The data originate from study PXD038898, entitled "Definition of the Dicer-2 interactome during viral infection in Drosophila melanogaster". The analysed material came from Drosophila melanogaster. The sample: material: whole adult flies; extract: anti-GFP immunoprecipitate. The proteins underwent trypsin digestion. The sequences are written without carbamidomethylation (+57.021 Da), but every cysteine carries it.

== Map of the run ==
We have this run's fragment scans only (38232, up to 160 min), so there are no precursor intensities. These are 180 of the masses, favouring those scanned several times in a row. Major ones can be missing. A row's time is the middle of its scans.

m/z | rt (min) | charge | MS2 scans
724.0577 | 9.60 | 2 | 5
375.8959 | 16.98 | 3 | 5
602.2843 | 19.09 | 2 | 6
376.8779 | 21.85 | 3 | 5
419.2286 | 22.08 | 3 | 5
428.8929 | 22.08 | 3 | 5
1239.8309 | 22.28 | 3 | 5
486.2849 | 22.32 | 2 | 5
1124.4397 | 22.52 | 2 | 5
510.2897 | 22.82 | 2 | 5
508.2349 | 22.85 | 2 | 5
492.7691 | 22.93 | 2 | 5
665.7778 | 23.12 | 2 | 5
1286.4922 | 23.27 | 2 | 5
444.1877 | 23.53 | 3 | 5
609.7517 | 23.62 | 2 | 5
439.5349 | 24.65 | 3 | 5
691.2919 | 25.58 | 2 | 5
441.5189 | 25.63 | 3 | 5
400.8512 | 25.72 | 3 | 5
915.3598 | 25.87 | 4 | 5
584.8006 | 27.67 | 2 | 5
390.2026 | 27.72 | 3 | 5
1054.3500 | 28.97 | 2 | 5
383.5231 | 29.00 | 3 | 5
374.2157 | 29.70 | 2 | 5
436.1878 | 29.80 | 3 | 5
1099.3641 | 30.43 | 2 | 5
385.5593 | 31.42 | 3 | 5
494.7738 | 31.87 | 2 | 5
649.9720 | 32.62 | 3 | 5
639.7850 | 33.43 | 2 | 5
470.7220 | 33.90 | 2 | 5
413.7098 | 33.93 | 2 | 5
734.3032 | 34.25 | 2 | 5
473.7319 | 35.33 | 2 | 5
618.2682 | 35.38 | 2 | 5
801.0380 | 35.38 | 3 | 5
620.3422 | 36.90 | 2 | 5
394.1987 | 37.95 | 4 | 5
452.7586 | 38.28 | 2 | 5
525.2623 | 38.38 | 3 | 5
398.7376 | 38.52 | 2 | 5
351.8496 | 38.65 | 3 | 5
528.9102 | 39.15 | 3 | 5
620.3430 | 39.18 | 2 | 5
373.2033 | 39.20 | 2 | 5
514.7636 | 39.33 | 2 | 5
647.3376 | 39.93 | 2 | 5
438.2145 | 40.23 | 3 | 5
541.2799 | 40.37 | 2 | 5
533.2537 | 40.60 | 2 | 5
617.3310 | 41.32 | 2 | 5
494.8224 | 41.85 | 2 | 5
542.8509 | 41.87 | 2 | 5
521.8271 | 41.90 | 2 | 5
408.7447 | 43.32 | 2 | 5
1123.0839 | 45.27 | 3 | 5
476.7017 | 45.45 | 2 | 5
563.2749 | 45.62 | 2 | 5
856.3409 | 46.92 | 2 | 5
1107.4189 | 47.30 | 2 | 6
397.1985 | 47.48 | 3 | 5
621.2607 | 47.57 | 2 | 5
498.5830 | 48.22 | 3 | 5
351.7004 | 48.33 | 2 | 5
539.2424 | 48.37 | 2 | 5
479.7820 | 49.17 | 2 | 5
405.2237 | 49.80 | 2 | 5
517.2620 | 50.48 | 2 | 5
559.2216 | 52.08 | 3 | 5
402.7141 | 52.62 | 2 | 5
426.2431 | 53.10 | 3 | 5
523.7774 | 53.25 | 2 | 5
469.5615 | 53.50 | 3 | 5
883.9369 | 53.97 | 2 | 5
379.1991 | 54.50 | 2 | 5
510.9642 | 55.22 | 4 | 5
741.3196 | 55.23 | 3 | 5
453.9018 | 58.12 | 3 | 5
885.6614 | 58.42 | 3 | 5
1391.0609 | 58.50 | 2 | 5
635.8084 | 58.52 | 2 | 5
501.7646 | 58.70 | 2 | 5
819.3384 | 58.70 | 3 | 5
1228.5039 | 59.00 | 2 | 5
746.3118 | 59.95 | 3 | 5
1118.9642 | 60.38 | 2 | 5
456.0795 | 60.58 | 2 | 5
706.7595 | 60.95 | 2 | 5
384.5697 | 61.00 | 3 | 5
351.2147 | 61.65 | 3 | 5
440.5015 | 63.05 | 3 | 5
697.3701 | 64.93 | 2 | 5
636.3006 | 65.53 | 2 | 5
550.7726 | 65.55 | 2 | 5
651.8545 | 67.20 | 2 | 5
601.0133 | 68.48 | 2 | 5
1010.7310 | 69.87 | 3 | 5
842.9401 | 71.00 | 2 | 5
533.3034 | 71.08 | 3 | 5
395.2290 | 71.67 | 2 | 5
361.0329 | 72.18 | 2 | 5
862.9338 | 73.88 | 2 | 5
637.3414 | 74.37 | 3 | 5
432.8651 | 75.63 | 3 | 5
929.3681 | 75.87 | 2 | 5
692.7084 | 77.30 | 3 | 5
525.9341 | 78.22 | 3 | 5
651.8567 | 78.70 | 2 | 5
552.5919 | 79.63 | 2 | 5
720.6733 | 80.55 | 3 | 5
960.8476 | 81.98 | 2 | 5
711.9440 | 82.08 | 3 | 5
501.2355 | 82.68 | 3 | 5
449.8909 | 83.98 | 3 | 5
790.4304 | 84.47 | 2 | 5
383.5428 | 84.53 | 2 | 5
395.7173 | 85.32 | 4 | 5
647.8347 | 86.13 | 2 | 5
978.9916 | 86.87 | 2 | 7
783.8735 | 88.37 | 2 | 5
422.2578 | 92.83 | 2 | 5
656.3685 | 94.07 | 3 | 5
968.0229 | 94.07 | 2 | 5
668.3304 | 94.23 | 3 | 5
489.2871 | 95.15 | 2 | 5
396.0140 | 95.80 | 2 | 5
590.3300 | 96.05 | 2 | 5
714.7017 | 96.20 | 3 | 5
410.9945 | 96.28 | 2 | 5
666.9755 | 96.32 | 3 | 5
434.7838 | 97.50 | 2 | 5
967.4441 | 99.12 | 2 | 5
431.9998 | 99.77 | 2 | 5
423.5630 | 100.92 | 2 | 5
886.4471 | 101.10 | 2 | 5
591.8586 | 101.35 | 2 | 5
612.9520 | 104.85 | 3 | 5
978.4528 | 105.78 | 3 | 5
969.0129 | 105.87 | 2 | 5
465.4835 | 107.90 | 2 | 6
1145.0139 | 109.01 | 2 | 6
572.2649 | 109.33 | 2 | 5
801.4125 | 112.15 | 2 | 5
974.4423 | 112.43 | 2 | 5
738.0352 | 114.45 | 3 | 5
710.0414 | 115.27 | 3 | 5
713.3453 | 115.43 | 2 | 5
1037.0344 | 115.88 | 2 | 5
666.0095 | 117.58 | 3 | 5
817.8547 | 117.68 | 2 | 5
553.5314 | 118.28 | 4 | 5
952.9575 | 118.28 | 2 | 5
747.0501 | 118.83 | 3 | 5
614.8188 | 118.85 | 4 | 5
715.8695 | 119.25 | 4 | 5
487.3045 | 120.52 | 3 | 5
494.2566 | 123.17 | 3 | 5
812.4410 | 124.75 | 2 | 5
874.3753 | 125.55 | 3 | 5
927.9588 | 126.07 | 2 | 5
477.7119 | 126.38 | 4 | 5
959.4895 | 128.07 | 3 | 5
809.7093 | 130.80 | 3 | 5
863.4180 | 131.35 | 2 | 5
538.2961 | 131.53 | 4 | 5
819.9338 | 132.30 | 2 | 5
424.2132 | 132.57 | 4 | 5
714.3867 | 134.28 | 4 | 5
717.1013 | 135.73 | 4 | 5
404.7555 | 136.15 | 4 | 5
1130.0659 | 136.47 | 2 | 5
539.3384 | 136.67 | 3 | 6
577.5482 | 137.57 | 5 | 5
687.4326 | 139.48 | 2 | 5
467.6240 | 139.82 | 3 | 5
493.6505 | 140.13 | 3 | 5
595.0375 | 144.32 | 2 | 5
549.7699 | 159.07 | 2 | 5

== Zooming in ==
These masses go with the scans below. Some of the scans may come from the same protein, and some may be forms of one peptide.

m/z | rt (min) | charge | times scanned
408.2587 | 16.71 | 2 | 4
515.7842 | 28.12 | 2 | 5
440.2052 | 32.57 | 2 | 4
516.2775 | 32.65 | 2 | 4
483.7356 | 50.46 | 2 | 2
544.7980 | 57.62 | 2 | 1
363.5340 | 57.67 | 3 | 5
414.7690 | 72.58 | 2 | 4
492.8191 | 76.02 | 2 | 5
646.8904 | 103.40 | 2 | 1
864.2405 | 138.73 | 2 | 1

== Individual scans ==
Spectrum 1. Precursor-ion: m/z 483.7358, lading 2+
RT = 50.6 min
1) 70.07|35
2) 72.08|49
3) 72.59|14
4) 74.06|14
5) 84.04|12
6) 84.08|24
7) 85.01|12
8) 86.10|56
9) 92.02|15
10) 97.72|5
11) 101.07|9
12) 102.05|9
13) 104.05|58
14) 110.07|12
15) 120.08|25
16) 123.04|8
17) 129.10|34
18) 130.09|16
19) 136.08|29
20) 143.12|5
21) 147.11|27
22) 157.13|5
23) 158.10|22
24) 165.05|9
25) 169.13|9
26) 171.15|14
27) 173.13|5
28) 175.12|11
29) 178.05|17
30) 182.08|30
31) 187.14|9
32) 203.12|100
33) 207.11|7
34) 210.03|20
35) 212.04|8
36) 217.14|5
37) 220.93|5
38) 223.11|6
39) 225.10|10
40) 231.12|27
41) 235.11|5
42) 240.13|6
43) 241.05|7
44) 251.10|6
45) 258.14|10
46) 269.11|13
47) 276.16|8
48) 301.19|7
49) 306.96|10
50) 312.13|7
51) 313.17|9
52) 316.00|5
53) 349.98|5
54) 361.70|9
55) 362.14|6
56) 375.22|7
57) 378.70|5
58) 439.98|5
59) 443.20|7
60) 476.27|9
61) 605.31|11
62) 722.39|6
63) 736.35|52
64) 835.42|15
Fragment annotation:
147.11,y1 +K
276.16,y2 +E
375.22,y3 +V
476.27,y4 +T
605.31,y5 +E
736.35,y6 +M
835.42,y7 +V
231.12,b2 +MV
129.10,y1-H2O
130.09,y1-NH3
258.14,y2-H2O
203.12,a2
362.14,internal-MET
72.08,imm. V
74.06,imm. T
84.04,imm. E-H2O
84.08,imm. K-NH3
102.05,imm. E
104.05,imm. M
Shortlist:
1. MVMETVEK [99%]
From: Splicing factor 3B subunit 1 (Sf3b1, Q9VPR5)

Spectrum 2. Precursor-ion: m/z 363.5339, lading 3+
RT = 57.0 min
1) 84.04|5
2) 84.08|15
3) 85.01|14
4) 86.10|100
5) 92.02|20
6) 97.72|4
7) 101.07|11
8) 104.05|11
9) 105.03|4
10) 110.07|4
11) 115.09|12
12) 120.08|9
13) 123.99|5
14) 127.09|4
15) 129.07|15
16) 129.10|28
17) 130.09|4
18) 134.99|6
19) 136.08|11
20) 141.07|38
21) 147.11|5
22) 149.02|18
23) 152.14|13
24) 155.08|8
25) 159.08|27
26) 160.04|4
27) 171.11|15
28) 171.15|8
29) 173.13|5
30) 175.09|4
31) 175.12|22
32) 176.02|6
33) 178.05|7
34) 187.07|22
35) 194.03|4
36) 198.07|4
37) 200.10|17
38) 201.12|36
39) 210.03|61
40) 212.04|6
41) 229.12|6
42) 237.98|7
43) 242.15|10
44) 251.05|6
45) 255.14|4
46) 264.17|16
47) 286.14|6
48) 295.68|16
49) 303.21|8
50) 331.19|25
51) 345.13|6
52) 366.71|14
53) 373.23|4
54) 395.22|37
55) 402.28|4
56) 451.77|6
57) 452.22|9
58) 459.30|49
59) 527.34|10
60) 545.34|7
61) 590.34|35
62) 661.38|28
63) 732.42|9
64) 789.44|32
Fragment annotation:
175.12,y1 +R
303.21,y2 +K
402.28,y3 +V
459.30,y4 +G
590.34,y5 +M
295.68,y5++
661.38,y6 +A
331.19,y6++
732.42,y7 +A
366.71,y7++
789.44,y8 +G
395.22,y8++
451.77,y9++ +L
187.07,b2 +AD
159.08,a2
101.07,internal-GA-CO
129.07,internal-GA
171.11,internal-LG
200.10,internal-GAA
201.12,internal-DL-CO
229.12,internal-DL
242.15,internal-LGA
286.14,internal-DLG
84.08,imm. K-NH3
86.10,imm. L/I
104.05,imm. M
Shortlist:
1. ADLGAAMGVKR [99%]
From: H/ACA ribonucleoprotein complex subunit 2 (NHP2, Q9V3U2)

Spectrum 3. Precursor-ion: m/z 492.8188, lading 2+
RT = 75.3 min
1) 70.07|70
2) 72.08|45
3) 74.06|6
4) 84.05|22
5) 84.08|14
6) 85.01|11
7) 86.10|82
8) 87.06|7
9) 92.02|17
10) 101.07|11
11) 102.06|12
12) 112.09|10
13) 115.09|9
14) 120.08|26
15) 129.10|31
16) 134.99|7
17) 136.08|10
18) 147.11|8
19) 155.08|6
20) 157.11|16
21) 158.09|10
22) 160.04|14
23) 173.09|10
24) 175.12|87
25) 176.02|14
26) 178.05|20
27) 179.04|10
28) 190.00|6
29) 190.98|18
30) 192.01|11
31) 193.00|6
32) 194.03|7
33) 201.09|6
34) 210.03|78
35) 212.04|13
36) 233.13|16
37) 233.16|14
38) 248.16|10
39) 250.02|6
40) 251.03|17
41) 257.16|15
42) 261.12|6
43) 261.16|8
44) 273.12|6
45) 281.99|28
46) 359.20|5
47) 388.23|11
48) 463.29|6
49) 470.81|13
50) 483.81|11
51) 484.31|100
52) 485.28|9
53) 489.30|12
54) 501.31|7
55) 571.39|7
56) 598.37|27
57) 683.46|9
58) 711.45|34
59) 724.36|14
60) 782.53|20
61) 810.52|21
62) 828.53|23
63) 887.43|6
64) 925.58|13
Fragment annotation:
175.12,y1 +R
571.39,y5
828.53,y8 +GTV
485.28,b5
598.37,b6 +L
711.45,b7 +L
810.52,b8 +V
157.11,y1-H2O
158.09,y1-NH3
257.16,y2-NH3
683.46,a7
782.53,a8
483.81,p-H2O++
484.31,p-NH3++
72.08,imm. V
74.06,imm. T
86.10,imm. L/I
112.09,imm. R-NH3
Shortlist:
1. RGTVALLVR [99%]
From: H/ACA ribonucleoprotein complex subunit 2 (NHP2, Q9V3U2)

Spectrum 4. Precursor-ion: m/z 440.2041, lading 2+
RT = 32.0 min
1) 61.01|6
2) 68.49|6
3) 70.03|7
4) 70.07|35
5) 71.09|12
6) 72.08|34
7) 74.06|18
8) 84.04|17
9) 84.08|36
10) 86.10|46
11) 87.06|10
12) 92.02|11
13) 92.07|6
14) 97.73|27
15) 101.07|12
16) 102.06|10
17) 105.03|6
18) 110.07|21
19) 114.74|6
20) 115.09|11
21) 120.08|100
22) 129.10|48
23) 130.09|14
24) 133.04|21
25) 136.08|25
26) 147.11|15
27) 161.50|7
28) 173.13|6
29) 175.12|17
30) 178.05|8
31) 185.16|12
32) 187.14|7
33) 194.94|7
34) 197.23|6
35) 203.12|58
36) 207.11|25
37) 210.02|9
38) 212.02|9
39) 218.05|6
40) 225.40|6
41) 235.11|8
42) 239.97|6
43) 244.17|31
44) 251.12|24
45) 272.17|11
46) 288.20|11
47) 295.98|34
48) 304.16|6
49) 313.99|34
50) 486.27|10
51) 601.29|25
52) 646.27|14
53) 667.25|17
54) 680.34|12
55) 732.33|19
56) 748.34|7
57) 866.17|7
Fragment annotation:
147.11,y1 +K
244.17,y2 +P
486.27,y4 +NQ
601.29,y5 +D
732.33,y6 +M
129.10,y1-H2O
130.09,y1-NH3
251.12,a2
70.07,imm. P
84.04,imm. Q-NH3
84.08,imm. K-NH3
87.06,imm. N
101.07,imm. Q
120.08,imm. F
Shortlist:
1. FMDNQPK [99%]
From: Splicing factor 3B subunit 1 (Sf3b1, Q9VPR5)

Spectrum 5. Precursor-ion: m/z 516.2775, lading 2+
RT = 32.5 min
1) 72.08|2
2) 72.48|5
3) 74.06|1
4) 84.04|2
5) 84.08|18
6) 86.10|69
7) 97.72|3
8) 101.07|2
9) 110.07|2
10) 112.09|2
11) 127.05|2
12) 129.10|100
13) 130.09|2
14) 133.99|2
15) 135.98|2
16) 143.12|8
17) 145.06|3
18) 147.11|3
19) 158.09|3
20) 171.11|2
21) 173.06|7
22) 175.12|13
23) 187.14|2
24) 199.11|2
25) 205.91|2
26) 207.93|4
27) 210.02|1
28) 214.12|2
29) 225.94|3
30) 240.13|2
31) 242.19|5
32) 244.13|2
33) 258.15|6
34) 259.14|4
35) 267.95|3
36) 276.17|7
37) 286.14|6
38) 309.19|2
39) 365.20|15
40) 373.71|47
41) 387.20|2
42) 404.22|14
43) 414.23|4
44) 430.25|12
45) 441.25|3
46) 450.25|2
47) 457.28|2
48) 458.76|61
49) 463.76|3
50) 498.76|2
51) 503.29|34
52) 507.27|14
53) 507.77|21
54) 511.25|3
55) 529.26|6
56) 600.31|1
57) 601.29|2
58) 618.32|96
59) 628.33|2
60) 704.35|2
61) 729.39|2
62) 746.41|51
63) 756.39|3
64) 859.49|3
Fragment annotation:
175.12,y1 +R
276.17,y2 +T
404.22,y3 +Q
503.29,y4 +V
618.32,y5 +D
746.41,y6 +K
373.71,y6++
430.25,y7++ +L
458.76,y8++ +G
173.06,b2 +N[Deamidated]G
286.14,b3 +L
414.23,b4 +K
529.26,b5 +D
628.33,b6 +V
756.39,b7 +Q
158.09,y1-NH3
259.14,y2-NH3
387.20,y3-NH3
600.31,y5-H2O
729.39,y6-NH3
365.20,y6-NH3++
450.25,y8-NH3++
199.11,b4-NH3++
511.25,b5-H2O
145.06,a2
258.15,a3
507.27,p-H2O++
507.77,p-NH3++
143.12,internal-GL-CO
171.11,internal-GL
242.19,internal-LK
244.13,internal-KD
72.08,imm. V
74.06,imm. T
84.04,imm. Q-NH3
84.08,imm. K-NH3
86.10,imm. L/I
101.07,imm. Q
112.09,imm. R-NH3
Shortlist:
1. N[Deamidated]GLKDVQTR [99%]
From: H/ACA ribonucleoprotein complex subunit 2 (NHP2, Q9V3U2)

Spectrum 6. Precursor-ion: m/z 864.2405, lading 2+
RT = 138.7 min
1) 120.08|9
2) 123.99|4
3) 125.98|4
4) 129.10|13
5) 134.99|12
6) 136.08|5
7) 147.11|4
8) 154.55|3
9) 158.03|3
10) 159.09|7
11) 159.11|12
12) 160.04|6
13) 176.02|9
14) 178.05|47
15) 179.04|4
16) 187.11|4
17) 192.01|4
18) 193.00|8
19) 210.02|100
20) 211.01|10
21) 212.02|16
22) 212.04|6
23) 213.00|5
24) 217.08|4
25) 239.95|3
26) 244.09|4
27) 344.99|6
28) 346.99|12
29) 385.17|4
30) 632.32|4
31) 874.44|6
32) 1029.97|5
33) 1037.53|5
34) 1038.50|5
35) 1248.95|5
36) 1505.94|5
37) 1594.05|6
Fragment annotation: nothing assigned
Shortlist: unassigned

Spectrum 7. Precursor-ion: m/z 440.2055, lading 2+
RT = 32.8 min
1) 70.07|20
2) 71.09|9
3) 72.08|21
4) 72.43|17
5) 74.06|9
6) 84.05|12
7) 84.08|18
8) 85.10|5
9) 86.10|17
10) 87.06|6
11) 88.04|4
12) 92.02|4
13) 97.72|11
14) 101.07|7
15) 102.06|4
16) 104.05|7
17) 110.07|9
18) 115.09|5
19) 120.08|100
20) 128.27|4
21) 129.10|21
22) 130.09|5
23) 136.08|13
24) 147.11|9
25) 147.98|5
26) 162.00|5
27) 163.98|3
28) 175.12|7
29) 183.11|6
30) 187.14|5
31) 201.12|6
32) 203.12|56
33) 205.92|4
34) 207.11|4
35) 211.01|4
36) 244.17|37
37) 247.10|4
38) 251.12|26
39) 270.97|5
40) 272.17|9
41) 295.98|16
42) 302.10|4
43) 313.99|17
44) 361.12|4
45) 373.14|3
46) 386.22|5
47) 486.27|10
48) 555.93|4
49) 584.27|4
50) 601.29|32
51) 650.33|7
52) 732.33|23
The same precursor as scan 4. Shared peaks include that scan's y1, y2, y4, y5 and y6.
Fragment annotation:
147.11,y1 +K
244.17,y2 +P
486.27,y4 +NQ
601.29,y5 +D
732.33,y6 +M
129.10,y1-H2O
130.09,y1-NH3
584.27,y5-NH3
251.12,a2
361.12,internal-MDN
70.07,imm. P
84.05,imm. Q-NH3
84.08,imm. K-NH3
87.06,imm. N
88.04,imm. D
101.07,imm. Q
104.05,imm. M
120.08,imm. F
Shortlist:
1. FMDNQPK [99%]
From: Splicing factor 3B subunit 1 (Sf3b1, Q9VPR5)

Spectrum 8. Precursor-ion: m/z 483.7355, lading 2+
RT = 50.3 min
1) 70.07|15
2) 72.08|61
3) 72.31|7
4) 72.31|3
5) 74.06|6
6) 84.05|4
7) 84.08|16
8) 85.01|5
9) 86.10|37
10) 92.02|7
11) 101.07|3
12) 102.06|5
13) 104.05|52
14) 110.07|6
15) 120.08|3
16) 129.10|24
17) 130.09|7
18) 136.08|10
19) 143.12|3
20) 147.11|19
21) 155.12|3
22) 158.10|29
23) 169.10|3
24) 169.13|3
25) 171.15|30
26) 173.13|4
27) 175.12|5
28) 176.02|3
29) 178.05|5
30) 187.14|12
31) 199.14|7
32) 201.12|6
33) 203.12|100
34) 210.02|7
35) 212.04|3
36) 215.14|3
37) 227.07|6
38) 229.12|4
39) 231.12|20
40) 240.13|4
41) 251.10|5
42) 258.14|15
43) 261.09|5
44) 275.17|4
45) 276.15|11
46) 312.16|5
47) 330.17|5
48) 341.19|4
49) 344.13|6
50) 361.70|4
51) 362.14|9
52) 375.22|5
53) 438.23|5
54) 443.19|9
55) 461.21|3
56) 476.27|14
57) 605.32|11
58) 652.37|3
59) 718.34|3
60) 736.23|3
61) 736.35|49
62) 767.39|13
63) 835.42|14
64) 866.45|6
Same precursor as scan 1 and at about the same time. Shared peaks include that scan's b2, y1, y2, y3, y4, y5, y6 and y7.
Fragment annotation:
147.11,y1 +K
276.15,y2 +E
375.22,y3 +V
476.27,y4 +T
605.32,y5 +E
736.35,y6 +M
835.42,y7 +V
231.12,b2 +MV
129.10,y1-H2O
130.09,y1-NH3
258.14,y2-H2O
718.34,y6-H2O
203.12,a2
173.13,internal-TV-CO
201.12,internal-TV
229.12,internal-VE
261.09,internal-ME
312.16,internal-ETV-H2O
330.17,internal-ETV
344.13,internal-MET-H2O
362.14,internal-MET
461.21,internal-VMET
72.08,imm. V
74.06,imm. T
84.05,imm. E-H2O
84.08,imm. K-NH3
102.06,imm. E
104.05,imm. M
Shortlist:
1. MVMETVEK [99%]
From: Splicing factor 3B subunit 1 (Sf3b1, Q9VPR5)

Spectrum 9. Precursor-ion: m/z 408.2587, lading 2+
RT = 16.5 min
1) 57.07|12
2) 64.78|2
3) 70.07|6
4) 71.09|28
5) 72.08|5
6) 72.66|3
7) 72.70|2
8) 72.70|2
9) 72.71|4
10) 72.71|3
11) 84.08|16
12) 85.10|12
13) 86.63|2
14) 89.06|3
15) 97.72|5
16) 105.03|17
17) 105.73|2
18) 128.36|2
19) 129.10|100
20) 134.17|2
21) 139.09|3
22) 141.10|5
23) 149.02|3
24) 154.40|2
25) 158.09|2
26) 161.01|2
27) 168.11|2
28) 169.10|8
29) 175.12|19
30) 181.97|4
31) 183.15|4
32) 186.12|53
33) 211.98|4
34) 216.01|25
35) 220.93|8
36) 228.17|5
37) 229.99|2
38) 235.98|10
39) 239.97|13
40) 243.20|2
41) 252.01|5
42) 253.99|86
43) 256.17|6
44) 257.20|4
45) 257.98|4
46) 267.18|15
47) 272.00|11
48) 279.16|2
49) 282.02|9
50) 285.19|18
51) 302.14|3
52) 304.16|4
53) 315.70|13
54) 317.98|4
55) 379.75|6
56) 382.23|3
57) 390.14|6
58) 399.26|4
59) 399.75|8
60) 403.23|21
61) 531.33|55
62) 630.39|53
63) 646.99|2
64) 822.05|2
Fragment annotation:
175.12,y1 +R
304.16,y2 +E
403.23,y3 +V
531.33,y4 +K
630.39,y5 +V
315.70,y5++
379.75,y6++ +K
186.12,b2 +GK
285.19,b3 +V
158.09,y1-NH3
168.11,b2-H2O
169.10,b2-NH3
267.18,b3-H2O
257.20,a3
399.26,p-H2O++
399.75,p-NH3++
72.08,imm. V
84.08,imm. K-NH3
Shortlist:
1. GKVKVER [99%]
From: H/ACA ribonucleoprotein complex subunit 2 (NHP2, Q9V3U2)

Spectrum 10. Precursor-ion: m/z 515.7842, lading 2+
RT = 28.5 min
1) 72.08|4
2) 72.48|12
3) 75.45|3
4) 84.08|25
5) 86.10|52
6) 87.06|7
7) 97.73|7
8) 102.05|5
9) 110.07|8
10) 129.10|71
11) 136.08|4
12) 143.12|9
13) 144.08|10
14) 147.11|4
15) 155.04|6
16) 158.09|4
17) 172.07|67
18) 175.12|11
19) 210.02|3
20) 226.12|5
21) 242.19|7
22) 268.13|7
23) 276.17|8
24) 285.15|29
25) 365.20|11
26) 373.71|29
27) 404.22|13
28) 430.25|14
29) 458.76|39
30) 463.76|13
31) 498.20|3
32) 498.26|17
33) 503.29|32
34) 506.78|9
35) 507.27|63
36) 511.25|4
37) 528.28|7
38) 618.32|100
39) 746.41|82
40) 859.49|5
Against scan 5, the neutral mass is about 0.99 Da lighter. The peaks in common include that scan's y2, y3, y4, y5, y6, y6++, y7++ and y8++. Shifted by that mass: scan 5's b2 to 172.07, b3 to 285.15, b5 to 528.28.
Fragment annotation:
175.12,y1 +R
276.17,y2 +T
404.22,y3 +Q
503.29,y4 +V
618.32,y5 +D
746.41,y6 +K
373.71,y6++
430.25,y7++ +L
458.76,y8++ +G
172.07,b2 +NG
285.15,b3 +L
528.28,b5 +KD
158.09,y1-NH3
365.20,y6-NH3++
155.04,b2-NH3
268.13,b3-NH3
511.25,b5-NH3
87.06,a1
144.08,a2
506.78,p-H2O++
507.27,p-NH3++
242.19,internal-LK
72.08,imm. V
84.08,imm. K-NH3
86.10,imm. L/I
Shortlist:
1. NGLKDVQTR [99%]
From: H/ACA ribonucleoprotein complex subunit 2 (NHP2, Q9V3U2)

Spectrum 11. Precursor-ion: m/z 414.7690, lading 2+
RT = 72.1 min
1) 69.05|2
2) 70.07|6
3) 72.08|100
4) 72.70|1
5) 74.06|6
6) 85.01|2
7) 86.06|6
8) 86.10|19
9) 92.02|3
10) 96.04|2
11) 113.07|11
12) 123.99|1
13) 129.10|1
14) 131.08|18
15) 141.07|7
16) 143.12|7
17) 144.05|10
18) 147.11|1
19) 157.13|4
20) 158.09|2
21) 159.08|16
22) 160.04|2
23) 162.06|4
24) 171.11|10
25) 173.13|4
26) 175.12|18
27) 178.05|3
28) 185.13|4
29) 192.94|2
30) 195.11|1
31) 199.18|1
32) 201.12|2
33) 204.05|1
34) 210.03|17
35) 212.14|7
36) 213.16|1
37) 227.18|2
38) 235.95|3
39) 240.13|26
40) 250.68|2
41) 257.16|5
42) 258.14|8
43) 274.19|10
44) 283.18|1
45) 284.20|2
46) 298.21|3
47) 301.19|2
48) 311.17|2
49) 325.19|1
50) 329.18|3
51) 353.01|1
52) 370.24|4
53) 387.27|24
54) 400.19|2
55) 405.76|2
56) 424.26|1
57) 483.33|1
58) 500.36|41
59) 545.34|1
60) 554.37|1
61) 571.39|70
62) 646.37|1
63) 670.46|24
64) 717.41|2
Relative to scan 3, this peptide measures about 156.10 Da lighter. Recurring here: that scan's y1 and y5. Moved by the same mass: scan 3's b5 to 329.18 (b4 here).
Fragment annotation:
175.12,y1 +R
274.19,y2 +V
387.27,y3 +L
500.36,y4 +L
250.68,y4++
571.39,y5 +A
670.46,y6 +V
159.08,b2 +GT
258.14,b3 +V
329.18,b4 +A
158.09,y1-NH3
257.16,y2-NH3
370.24,y3-NH3
483.33,y4-NH3
554.37,y5-NH3
141.07,b2-H2O
240.13,b3-H2O
311.17,b4-H2O
424.26,b5-H2O
131.08,a2
301.19,a4
405.76,p-H2O++
143.12,internal-VA-CO
157.13,internal-AL-CO
171.11,internal-VA
173.13,internal-TV-CO
185.13,internal-AL
199.18,internal-LL-CO
201.12,internal-TV
213.16,internal-LV
227.18,internal-LL
284.20,internal-VAL
298.21,internal-ALL
72.08,imm. V
74.06,imm. T
86.10,imm. L/I
Shortlist:
1. GTVALLVR [99%]
From: H/ACA ribonucleoprotein complex subunit 2 (NHP2, Q9V3U2)

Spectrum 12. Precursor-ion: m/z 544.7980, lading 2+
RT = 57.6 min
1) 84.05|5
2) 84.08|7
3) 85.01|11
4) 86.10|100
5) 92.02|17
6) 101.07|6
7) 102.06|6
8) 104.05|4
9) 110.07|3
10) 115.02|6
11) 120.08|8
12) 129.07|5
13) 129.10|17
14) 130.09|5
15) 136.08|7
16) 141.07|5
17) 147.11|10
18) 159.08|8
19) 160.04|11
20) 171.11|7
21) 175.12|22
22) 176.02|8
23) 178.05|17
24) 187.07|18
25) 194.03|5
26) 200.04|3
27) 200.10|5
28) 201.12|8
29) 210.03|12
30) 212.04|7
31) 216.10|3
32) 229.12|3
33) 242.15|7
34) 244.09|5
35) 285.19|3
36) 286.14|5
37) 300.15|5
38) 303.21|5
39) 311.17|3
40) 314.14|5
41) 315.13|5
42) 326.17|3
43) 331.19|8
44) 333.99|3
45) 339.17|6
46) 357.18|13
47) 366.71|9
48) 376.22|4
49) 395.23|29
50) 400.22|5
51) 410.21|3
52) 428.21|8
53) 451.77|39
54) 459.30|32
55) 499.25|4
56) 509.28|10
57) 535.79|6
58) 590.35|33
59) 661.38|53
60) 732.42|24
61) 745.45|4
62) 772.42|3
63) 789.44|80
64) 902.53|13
The same neutral mass as scan 2, at another charge. The peaks in common include that scan's y5, y6, y6++, y7, y7++, y8, y8++ and y9++.
Fragment annotation:
175.12,y1 +R
303.21,y2 +K
459.30,y4 +GV
590.35,y5 +M
661.38,y6 +A
331.19,y6++
732.42,y7 +A
366.71,y7++
789.44,y8 +G
395.23,y8++
902.53,y9 +L
451.77,y9++
509.28,y10++ +D
187.07,b2 +AD
300.15,b3 +L
357.18,b4 +G
428.21,b5 +A
499.25,b6 +A
772.42,y8-NH3
339.17,b4-H2O
410.21,b5-H2O
159.08,a2
400.22,a5
535.79,p-H2O++
101.07,internal-GA-CO
129.07,internal-GA
171.11,internal-LG
200.10,internal-GAA
201.12,internal-DL-CO
229.12,internal-DL
242.15,internal-LGA
285.19,internal-GVK
286.14,internal-DLG
84.08,imm. K-NH3
86.10,imm. L/I
104.05,imm. M
Shortlist:
1. ADLGAAMGVKR [99%]
From: H/ACA ribonucleoprotein complex subunit 2 (NHP2, Q9V3U2)

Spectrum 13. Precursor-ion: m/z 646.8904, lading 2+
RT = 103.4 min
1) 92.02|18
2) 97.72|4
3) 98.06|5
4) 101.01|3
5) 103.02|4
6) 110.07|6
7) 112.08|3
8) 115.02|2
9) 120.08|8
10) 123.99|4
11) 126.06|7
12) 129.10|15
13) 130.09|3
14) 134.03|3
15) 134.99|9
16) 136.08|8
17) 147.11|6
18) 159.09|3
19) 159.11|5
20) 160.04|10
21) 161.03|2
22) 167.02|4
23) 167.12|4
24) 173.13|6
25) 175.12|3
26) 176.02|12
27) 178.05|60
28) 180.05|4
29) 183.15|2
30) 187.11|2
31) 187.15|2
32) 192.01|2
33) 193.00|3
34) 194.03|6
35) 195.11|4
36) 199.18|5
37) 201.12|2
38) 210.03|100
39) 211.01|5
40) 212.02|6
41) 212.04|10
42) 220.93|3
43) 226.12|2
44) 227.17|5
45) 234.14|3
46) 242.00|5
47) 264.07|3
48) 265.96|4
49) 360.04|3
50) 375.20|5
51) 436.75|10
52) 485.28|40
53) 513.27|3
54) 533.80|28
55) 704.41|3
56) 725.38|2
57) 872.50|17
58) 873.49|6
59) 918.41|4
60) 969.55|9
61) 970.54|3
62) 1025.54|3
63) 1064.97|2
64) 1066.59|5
Fragment annotation:
175.12,y1 +R
704.41,y6
872.50,y8 +PA
436.75,y8++
969.55,y9 +P
485.28,y9++
1066.59,y10 +P
533.80,y10++
227.17,b2 +IL
199.18,a2
226.12,internal-PAG
136.08,imm. Y
Shortlist:
1. ILPPPAGYVPLR [90%]
From: Splicing factor 3B subunit 1 (Sf3b1, Q9VPR5)

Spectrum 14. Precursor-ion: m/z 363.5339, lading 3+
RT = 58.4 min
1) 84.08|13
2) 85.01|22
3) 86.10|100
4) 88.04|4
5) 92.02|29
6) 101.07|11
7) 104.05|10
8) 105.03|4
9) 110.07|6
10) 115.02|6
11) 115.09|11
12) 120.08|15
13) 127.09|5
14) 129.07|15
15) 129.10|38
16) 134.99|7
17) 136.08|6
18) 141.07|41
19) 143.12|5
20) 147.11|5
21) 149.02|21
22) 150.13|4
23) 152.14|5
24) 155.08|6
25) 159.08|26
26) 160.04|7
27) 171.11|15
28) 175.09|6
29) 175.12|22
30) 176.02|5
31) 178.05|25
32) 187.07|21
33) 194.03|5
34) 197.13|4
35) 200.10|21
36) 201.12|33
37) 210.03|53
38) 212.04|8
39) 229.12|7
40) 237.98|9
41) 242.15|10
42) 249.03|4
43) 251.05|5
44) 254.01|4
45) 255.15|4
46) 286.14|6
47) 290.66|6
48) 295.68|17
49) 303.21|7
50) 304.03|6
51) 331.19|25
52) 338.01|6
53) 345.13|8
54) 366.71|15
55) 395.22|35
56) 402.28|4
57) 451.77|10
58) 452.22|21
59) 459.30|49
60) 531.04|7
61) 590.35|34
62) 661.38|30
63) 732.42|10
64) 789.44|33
Same precursor as scan 2. Recurring here: scan 2's y5++, y6, y6++, y7, y7++, y8, y8++ and y9++.
Fragment annotation:
175.12,y1 +R
303.21,y2 +K
402.28,y3 +V
459.30,y4 +G
590.35,y5 +M
295.68,y5++
661.38,y6 +A
331.19,y6++
732.42,y7 +A
366.71,y7++
789.44,y8 +G
395.22,y8++
451.77,y9++ +L
187.07,b2 +AD
159.08,a2
101.07,internal-GA-CO
129.07,internal-GA
143.12,internal-LG-CO
171.11,internal-LG
200.10,internal-GAA
201.12,internal-DL-CO
229.12,internal-DL
242.15,internal-LGA
286.14,internal-DLG
84.08,imm. K-NH3
86.10,imm. L/I
88.04,imm. D
104.05,imm. M
Shortlist:
1. ADLGAAMGVKR [99%]
From: H/ACA ribonucleoprotein complex subunit 2 (NHP2, Q9V3U2)

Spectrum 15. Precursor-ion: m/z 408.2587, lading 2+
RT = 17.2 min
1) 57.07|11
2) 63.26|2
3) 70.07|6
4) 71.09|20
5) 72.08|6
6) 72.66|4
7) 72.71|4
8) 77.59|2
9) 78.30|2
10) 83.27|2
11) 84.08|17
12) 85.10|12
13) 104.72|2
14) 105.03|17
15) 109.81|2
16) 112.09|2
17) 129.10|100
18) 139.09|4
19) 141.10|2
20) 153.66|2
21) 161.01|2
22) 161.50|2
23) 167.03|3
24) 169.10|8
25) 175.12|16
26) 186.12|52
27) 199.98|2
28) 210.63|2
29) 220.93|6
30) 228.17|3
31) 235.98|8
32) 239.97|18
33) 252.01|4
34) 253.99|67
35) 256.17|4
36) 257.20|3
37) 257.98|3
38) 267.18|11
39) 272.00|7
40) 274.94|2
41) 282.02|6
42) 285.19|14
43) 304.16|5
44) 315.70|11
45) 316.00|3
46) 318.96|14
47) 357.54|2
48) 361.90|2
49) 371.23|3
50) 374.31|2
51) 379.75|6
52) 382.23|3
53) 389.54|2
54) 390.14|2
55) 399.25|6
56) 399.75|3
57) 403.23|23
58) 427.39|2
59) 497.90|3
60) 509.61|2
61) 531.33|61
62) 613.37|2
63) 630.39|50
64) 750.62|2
The same precursor as scan 9. The peaks in common include scan 9's b3, y1, y2, y3, y4, y5, y5++ and y6++.
Fragment annotation:
175.12,y1 +R
304.16,y2 +E
403.23,y3 +V
531.33,y4 +K
630.39,y5 +V
315.70,y5++
379.75,y6++ +K
186.12,b2 +GK
285.19,b3 +V
613.37,y5-NH3
371.23,y6-NH3++
169.10,b2-NH3
267.18,b3-H2O
257.20,a3
399.25,p-H2O++
399.75,p-NH3++
228.17,internal-KV
72.08,imm. V
84.08,imm. K-NH3
112.09,imm. R-NH3
Shortlist:
1. GKVKVER [99%]
From: H/ACA ribonucleoprotein complex subunit 2 (NHP2, Q9V3U2)

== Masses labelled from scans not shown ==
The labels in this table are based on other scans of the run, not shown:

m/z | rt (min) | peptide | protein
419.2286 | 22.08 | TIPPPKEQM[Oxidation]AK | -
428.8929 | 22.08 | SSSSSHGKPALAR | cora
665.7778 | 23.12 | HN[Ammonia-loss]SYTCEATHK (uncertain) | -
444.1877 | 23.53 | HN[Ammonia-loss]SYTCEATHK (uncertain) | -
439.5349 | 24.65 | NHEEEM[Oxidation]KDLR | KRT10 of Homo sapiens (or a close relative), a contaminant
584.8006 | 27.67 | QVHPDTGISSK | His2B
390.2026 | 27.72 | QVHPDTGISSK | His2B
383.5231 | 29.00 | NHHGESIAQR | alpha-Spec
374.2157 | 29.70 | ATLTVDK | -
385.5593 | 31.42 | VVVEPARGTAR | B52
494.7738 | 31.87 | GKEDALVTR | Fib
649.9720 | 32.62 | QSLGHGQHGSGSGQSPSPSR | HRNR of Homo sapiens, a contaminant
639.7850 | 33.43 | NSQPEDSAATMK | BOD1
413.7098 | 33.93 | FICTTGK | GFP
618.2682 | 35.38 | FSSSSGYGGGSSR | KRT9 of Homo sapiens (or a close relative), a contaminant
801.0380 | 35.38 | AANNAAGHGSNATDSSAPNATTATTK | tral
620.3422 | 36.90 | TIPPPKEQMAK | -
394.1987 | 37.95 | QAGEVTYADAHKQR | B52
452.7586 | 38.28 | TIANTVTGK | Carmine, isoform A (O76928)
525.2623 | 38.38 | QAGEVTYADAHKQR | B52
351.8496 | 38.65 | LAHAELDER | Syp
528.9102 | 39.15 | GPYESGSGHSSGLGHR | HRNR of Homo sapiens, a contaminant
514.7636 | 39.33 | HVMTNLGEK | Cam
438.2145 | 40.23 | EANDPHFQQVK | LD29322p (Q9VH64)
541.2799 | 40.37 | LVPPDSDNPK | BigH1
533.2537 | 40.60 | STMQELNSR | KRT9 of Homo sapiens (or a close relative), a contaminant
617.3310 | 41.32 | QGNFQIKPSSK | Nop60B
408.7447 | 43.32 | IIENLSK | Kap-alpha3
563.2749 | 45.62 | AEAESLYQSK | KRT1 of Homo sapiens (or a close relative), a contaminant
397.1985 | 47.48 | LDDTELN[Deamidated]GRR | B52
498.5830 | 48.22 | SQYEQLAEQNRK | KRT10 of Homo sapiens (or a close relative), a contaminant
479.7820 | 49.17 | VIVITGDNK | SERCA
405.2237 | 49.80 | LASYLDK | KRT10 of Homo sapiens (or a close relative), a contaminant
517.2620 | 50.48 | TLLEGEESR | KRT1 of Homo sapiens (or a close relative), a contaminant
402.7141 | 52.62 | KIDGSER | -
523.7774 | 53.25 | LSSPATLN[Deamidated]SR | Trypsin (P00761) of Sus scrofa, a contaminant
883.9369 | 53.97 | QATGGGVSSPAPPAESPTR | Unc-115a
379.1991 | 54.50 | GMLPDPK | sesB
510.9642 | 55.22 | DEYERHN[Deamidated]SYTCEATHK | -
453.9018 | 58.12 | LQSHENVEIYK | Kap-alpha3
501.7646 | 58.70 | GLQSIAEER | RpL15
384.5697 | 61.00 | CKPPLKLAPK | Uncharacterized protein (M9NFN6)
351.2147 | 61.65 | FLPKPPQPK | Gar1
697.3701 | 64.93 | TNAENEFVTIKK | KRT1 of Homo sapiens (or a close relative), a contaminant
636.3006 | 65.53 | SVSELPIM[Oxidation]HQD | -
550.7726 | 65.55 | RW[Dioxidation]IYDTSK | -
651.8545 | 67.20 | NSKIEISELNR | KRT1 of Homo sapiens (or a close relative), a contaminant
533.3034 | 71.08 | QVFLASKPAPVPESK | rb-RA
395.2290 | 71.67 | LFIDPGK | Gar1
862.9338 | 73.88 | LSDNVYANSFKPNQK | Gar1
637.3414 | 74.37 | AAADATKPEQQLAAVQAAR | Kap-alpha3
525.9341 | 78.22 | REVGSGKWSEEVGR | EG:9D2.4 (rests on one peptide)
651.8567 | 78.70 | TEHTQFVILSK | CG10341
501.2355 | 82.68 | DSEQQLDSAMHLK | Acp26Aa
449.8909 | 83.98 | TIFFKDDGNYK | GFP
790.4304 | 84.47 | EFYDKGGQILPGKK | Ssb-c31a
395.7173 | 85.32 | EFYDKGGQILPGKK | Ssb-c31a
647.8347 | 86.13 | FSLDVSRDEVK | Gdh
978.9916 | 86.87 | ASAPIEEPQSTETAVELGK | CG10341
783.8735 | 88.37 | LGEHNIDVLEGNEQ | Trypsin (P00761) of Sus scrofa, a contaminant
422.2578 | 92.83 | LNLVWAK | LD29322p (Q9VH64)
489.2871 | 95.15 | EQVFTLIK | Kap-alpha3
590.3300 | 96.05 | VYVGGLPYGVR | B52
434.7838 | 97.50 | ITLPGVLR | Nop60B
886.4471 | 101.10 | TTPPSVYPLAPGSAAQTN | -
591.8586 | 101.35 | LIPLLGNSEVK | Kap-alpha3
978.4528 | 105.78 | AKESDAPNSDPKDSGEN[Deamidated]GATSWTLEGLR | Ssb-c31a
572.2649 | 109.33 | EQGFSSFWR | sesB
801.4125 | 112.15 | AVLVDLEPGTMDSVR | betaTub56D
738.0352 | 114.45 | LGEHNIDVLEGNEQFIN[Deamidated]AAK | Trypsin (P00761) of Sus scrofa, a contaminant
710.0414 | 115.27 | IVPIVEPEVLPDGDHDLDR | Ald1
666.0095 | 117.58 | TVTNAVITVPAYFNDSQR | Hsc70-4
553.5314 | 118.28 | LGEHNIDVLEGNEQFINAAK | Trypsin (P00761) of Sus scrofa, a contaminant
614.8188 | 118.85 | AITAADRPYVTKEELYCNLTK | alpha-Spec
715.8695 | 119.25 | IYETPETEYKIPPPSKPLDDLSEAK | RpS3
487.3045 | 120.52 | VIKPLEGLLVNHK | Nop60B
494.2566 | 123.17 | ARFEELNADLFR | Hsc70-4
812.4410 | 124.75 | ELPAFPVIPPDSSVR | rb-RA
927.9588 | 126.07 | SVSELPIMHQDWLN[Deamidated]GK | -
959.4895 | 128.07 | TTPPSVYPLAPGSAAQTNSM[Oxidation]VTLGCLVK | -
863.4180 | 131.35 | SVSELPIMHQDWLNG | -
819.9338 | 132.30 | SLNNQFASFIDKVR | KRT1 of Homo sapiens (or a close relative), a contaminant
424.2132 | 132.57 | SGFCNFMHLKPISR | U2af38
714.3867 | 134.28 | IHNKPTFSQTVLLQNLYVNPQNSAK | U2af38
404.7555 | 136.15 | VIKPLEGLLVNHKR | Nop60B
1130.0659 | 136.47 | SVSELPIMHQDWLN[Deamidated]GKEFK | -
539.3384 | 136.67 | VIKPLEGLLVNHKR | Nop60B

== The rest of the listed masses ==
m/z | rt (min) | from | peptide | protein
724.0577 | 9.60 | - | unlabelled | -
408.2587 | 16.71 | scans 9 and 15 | GKVKVER | NHP2
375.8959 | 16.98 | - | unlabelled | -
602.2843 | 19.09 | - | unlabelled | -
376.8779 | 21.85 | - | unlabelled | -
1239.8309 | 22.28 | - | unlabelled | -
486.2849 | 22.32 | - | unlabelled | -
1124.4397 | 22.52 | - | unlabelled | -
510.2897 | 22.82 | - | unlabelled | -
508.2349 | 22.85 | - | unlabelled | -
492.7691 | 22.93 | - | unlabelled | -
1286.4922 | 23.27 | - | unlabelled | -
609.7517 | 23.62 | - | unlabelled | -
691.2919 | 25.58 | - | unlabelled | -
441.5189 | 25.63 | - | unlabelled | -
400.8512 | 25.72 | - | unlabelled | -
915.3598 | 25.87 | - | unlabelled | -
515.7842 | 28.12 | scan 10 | NGLKDVQTR | NHP2
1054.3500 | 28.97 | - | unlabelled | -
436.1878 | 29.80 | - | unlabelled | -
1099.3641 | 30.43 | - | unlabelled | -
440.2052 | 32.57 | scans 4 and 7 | FMDNQPK | Sf3b1
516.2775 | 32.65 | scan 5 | N[Deamidated]GLKDVQTR | NHP2
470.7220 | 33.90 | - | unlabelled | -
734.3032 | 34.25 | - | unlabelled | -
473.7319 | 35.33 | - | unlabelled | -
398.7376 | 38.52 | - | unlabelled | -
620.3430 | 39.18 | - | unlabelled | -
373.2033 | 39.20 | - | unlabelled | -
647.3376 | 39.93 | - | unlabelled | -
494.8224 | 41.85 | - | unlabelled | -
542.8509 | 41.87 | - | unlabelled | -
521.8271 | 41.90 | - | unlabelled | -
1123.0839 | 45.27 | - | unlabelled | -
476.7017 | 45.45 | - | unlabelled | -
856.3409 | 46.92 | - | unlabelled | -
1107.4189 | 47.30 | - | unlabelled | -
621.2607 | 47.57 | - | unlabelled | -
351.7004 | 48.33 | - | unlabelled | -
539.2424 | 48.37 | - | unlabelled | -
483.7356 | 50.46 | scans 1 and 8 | MVMETVEK | Sf3b1
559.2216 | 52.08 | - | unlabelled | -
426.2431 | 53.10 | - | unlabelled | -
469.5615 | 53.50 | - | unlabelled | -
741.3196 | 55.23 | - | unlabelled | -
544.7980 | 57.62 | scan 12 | ADLGAAMGVKR | NHP2
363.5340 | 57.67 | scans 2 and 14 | ADLGAAMGVKR | NHP2
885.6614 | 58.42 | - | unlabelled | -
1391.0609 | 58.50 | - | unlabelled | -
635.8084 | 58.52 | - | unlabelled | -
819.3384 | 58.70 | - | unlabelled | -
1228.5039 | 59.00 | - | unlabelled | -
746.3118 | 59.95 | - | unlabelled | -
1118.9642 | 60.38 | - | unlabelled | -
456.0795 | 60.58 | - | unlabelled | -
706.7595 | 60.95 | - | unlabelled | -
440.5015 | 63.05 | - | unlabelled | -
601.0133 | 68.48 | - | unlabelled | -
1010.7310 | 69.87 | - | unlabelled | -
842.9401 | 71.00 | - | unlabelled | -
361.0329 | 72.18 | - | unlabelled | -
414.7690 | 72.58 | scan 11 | GTVALLVR | NHP2
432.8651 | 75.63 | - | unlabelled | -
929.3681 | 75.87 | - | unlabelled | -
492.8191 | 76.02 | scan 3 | RGTVALLVR | NHP2
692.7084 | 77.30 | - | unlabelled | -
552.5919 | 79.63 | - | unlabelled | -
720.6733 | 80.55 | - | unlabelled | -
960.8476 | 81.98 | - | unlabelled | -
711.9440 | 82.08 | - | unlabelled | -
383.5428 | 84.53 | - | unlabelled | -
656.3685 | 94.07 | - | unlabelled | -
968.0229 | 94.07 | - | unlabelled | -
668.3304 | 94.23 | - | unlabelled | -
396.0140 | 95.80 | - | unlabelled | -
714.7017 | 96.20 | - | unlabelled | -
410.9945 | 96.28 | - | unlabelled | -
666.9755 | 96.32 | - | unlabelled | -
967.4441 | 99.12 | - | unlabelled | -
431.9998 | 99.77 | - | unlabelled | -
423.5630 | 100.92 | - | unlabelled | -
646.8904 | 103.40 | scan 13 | ILPPPAGYVPLR | Sf3b1
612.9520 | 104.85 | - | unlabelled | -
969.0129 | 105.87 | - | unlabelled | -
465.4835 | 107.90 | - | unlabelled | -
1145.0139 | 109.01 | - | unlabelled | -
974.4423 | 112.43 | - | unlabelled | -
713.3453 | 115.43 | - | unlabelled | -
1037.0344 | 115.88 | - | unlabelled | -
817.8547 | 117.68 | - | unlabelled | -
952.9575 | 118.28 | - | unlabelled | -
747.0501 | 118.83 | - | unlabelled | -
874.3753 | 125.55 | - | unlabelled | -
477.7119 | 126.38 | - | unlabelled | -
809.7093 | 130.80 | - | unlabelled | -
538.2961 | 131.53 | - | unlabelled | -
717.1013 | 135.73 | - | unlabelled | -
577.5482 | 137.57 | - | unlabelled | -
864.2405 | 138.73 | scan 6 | unlabelled | -
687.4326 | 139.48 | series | probably a PEG-type polymer or detergent, in a series 44.026 Da apart in neutral mass | -
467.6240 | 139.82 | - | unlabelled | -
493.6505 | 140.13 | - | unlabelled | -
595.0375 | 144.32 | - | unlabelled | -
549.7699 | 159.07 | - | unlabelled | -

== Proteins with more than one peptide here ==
- Scans 1, 4, 7, 8 and 13: 3 peptides of Splicing factor 3B subunit 1 (Sf3b1, Q9VPR5). These scans cover residues 448-459, 490-496 and 903-910 of its 1340 residues.
- Scans 2, 3, 5, 9, 10, 11, 12, 14 and 15: 5 peptides of H/ACA ribonucleoprotein complex subunit 2 (NHP2, Q9V3U2). These scans cover residues 2-8, 69-77 and 119-137 of its 160 residues.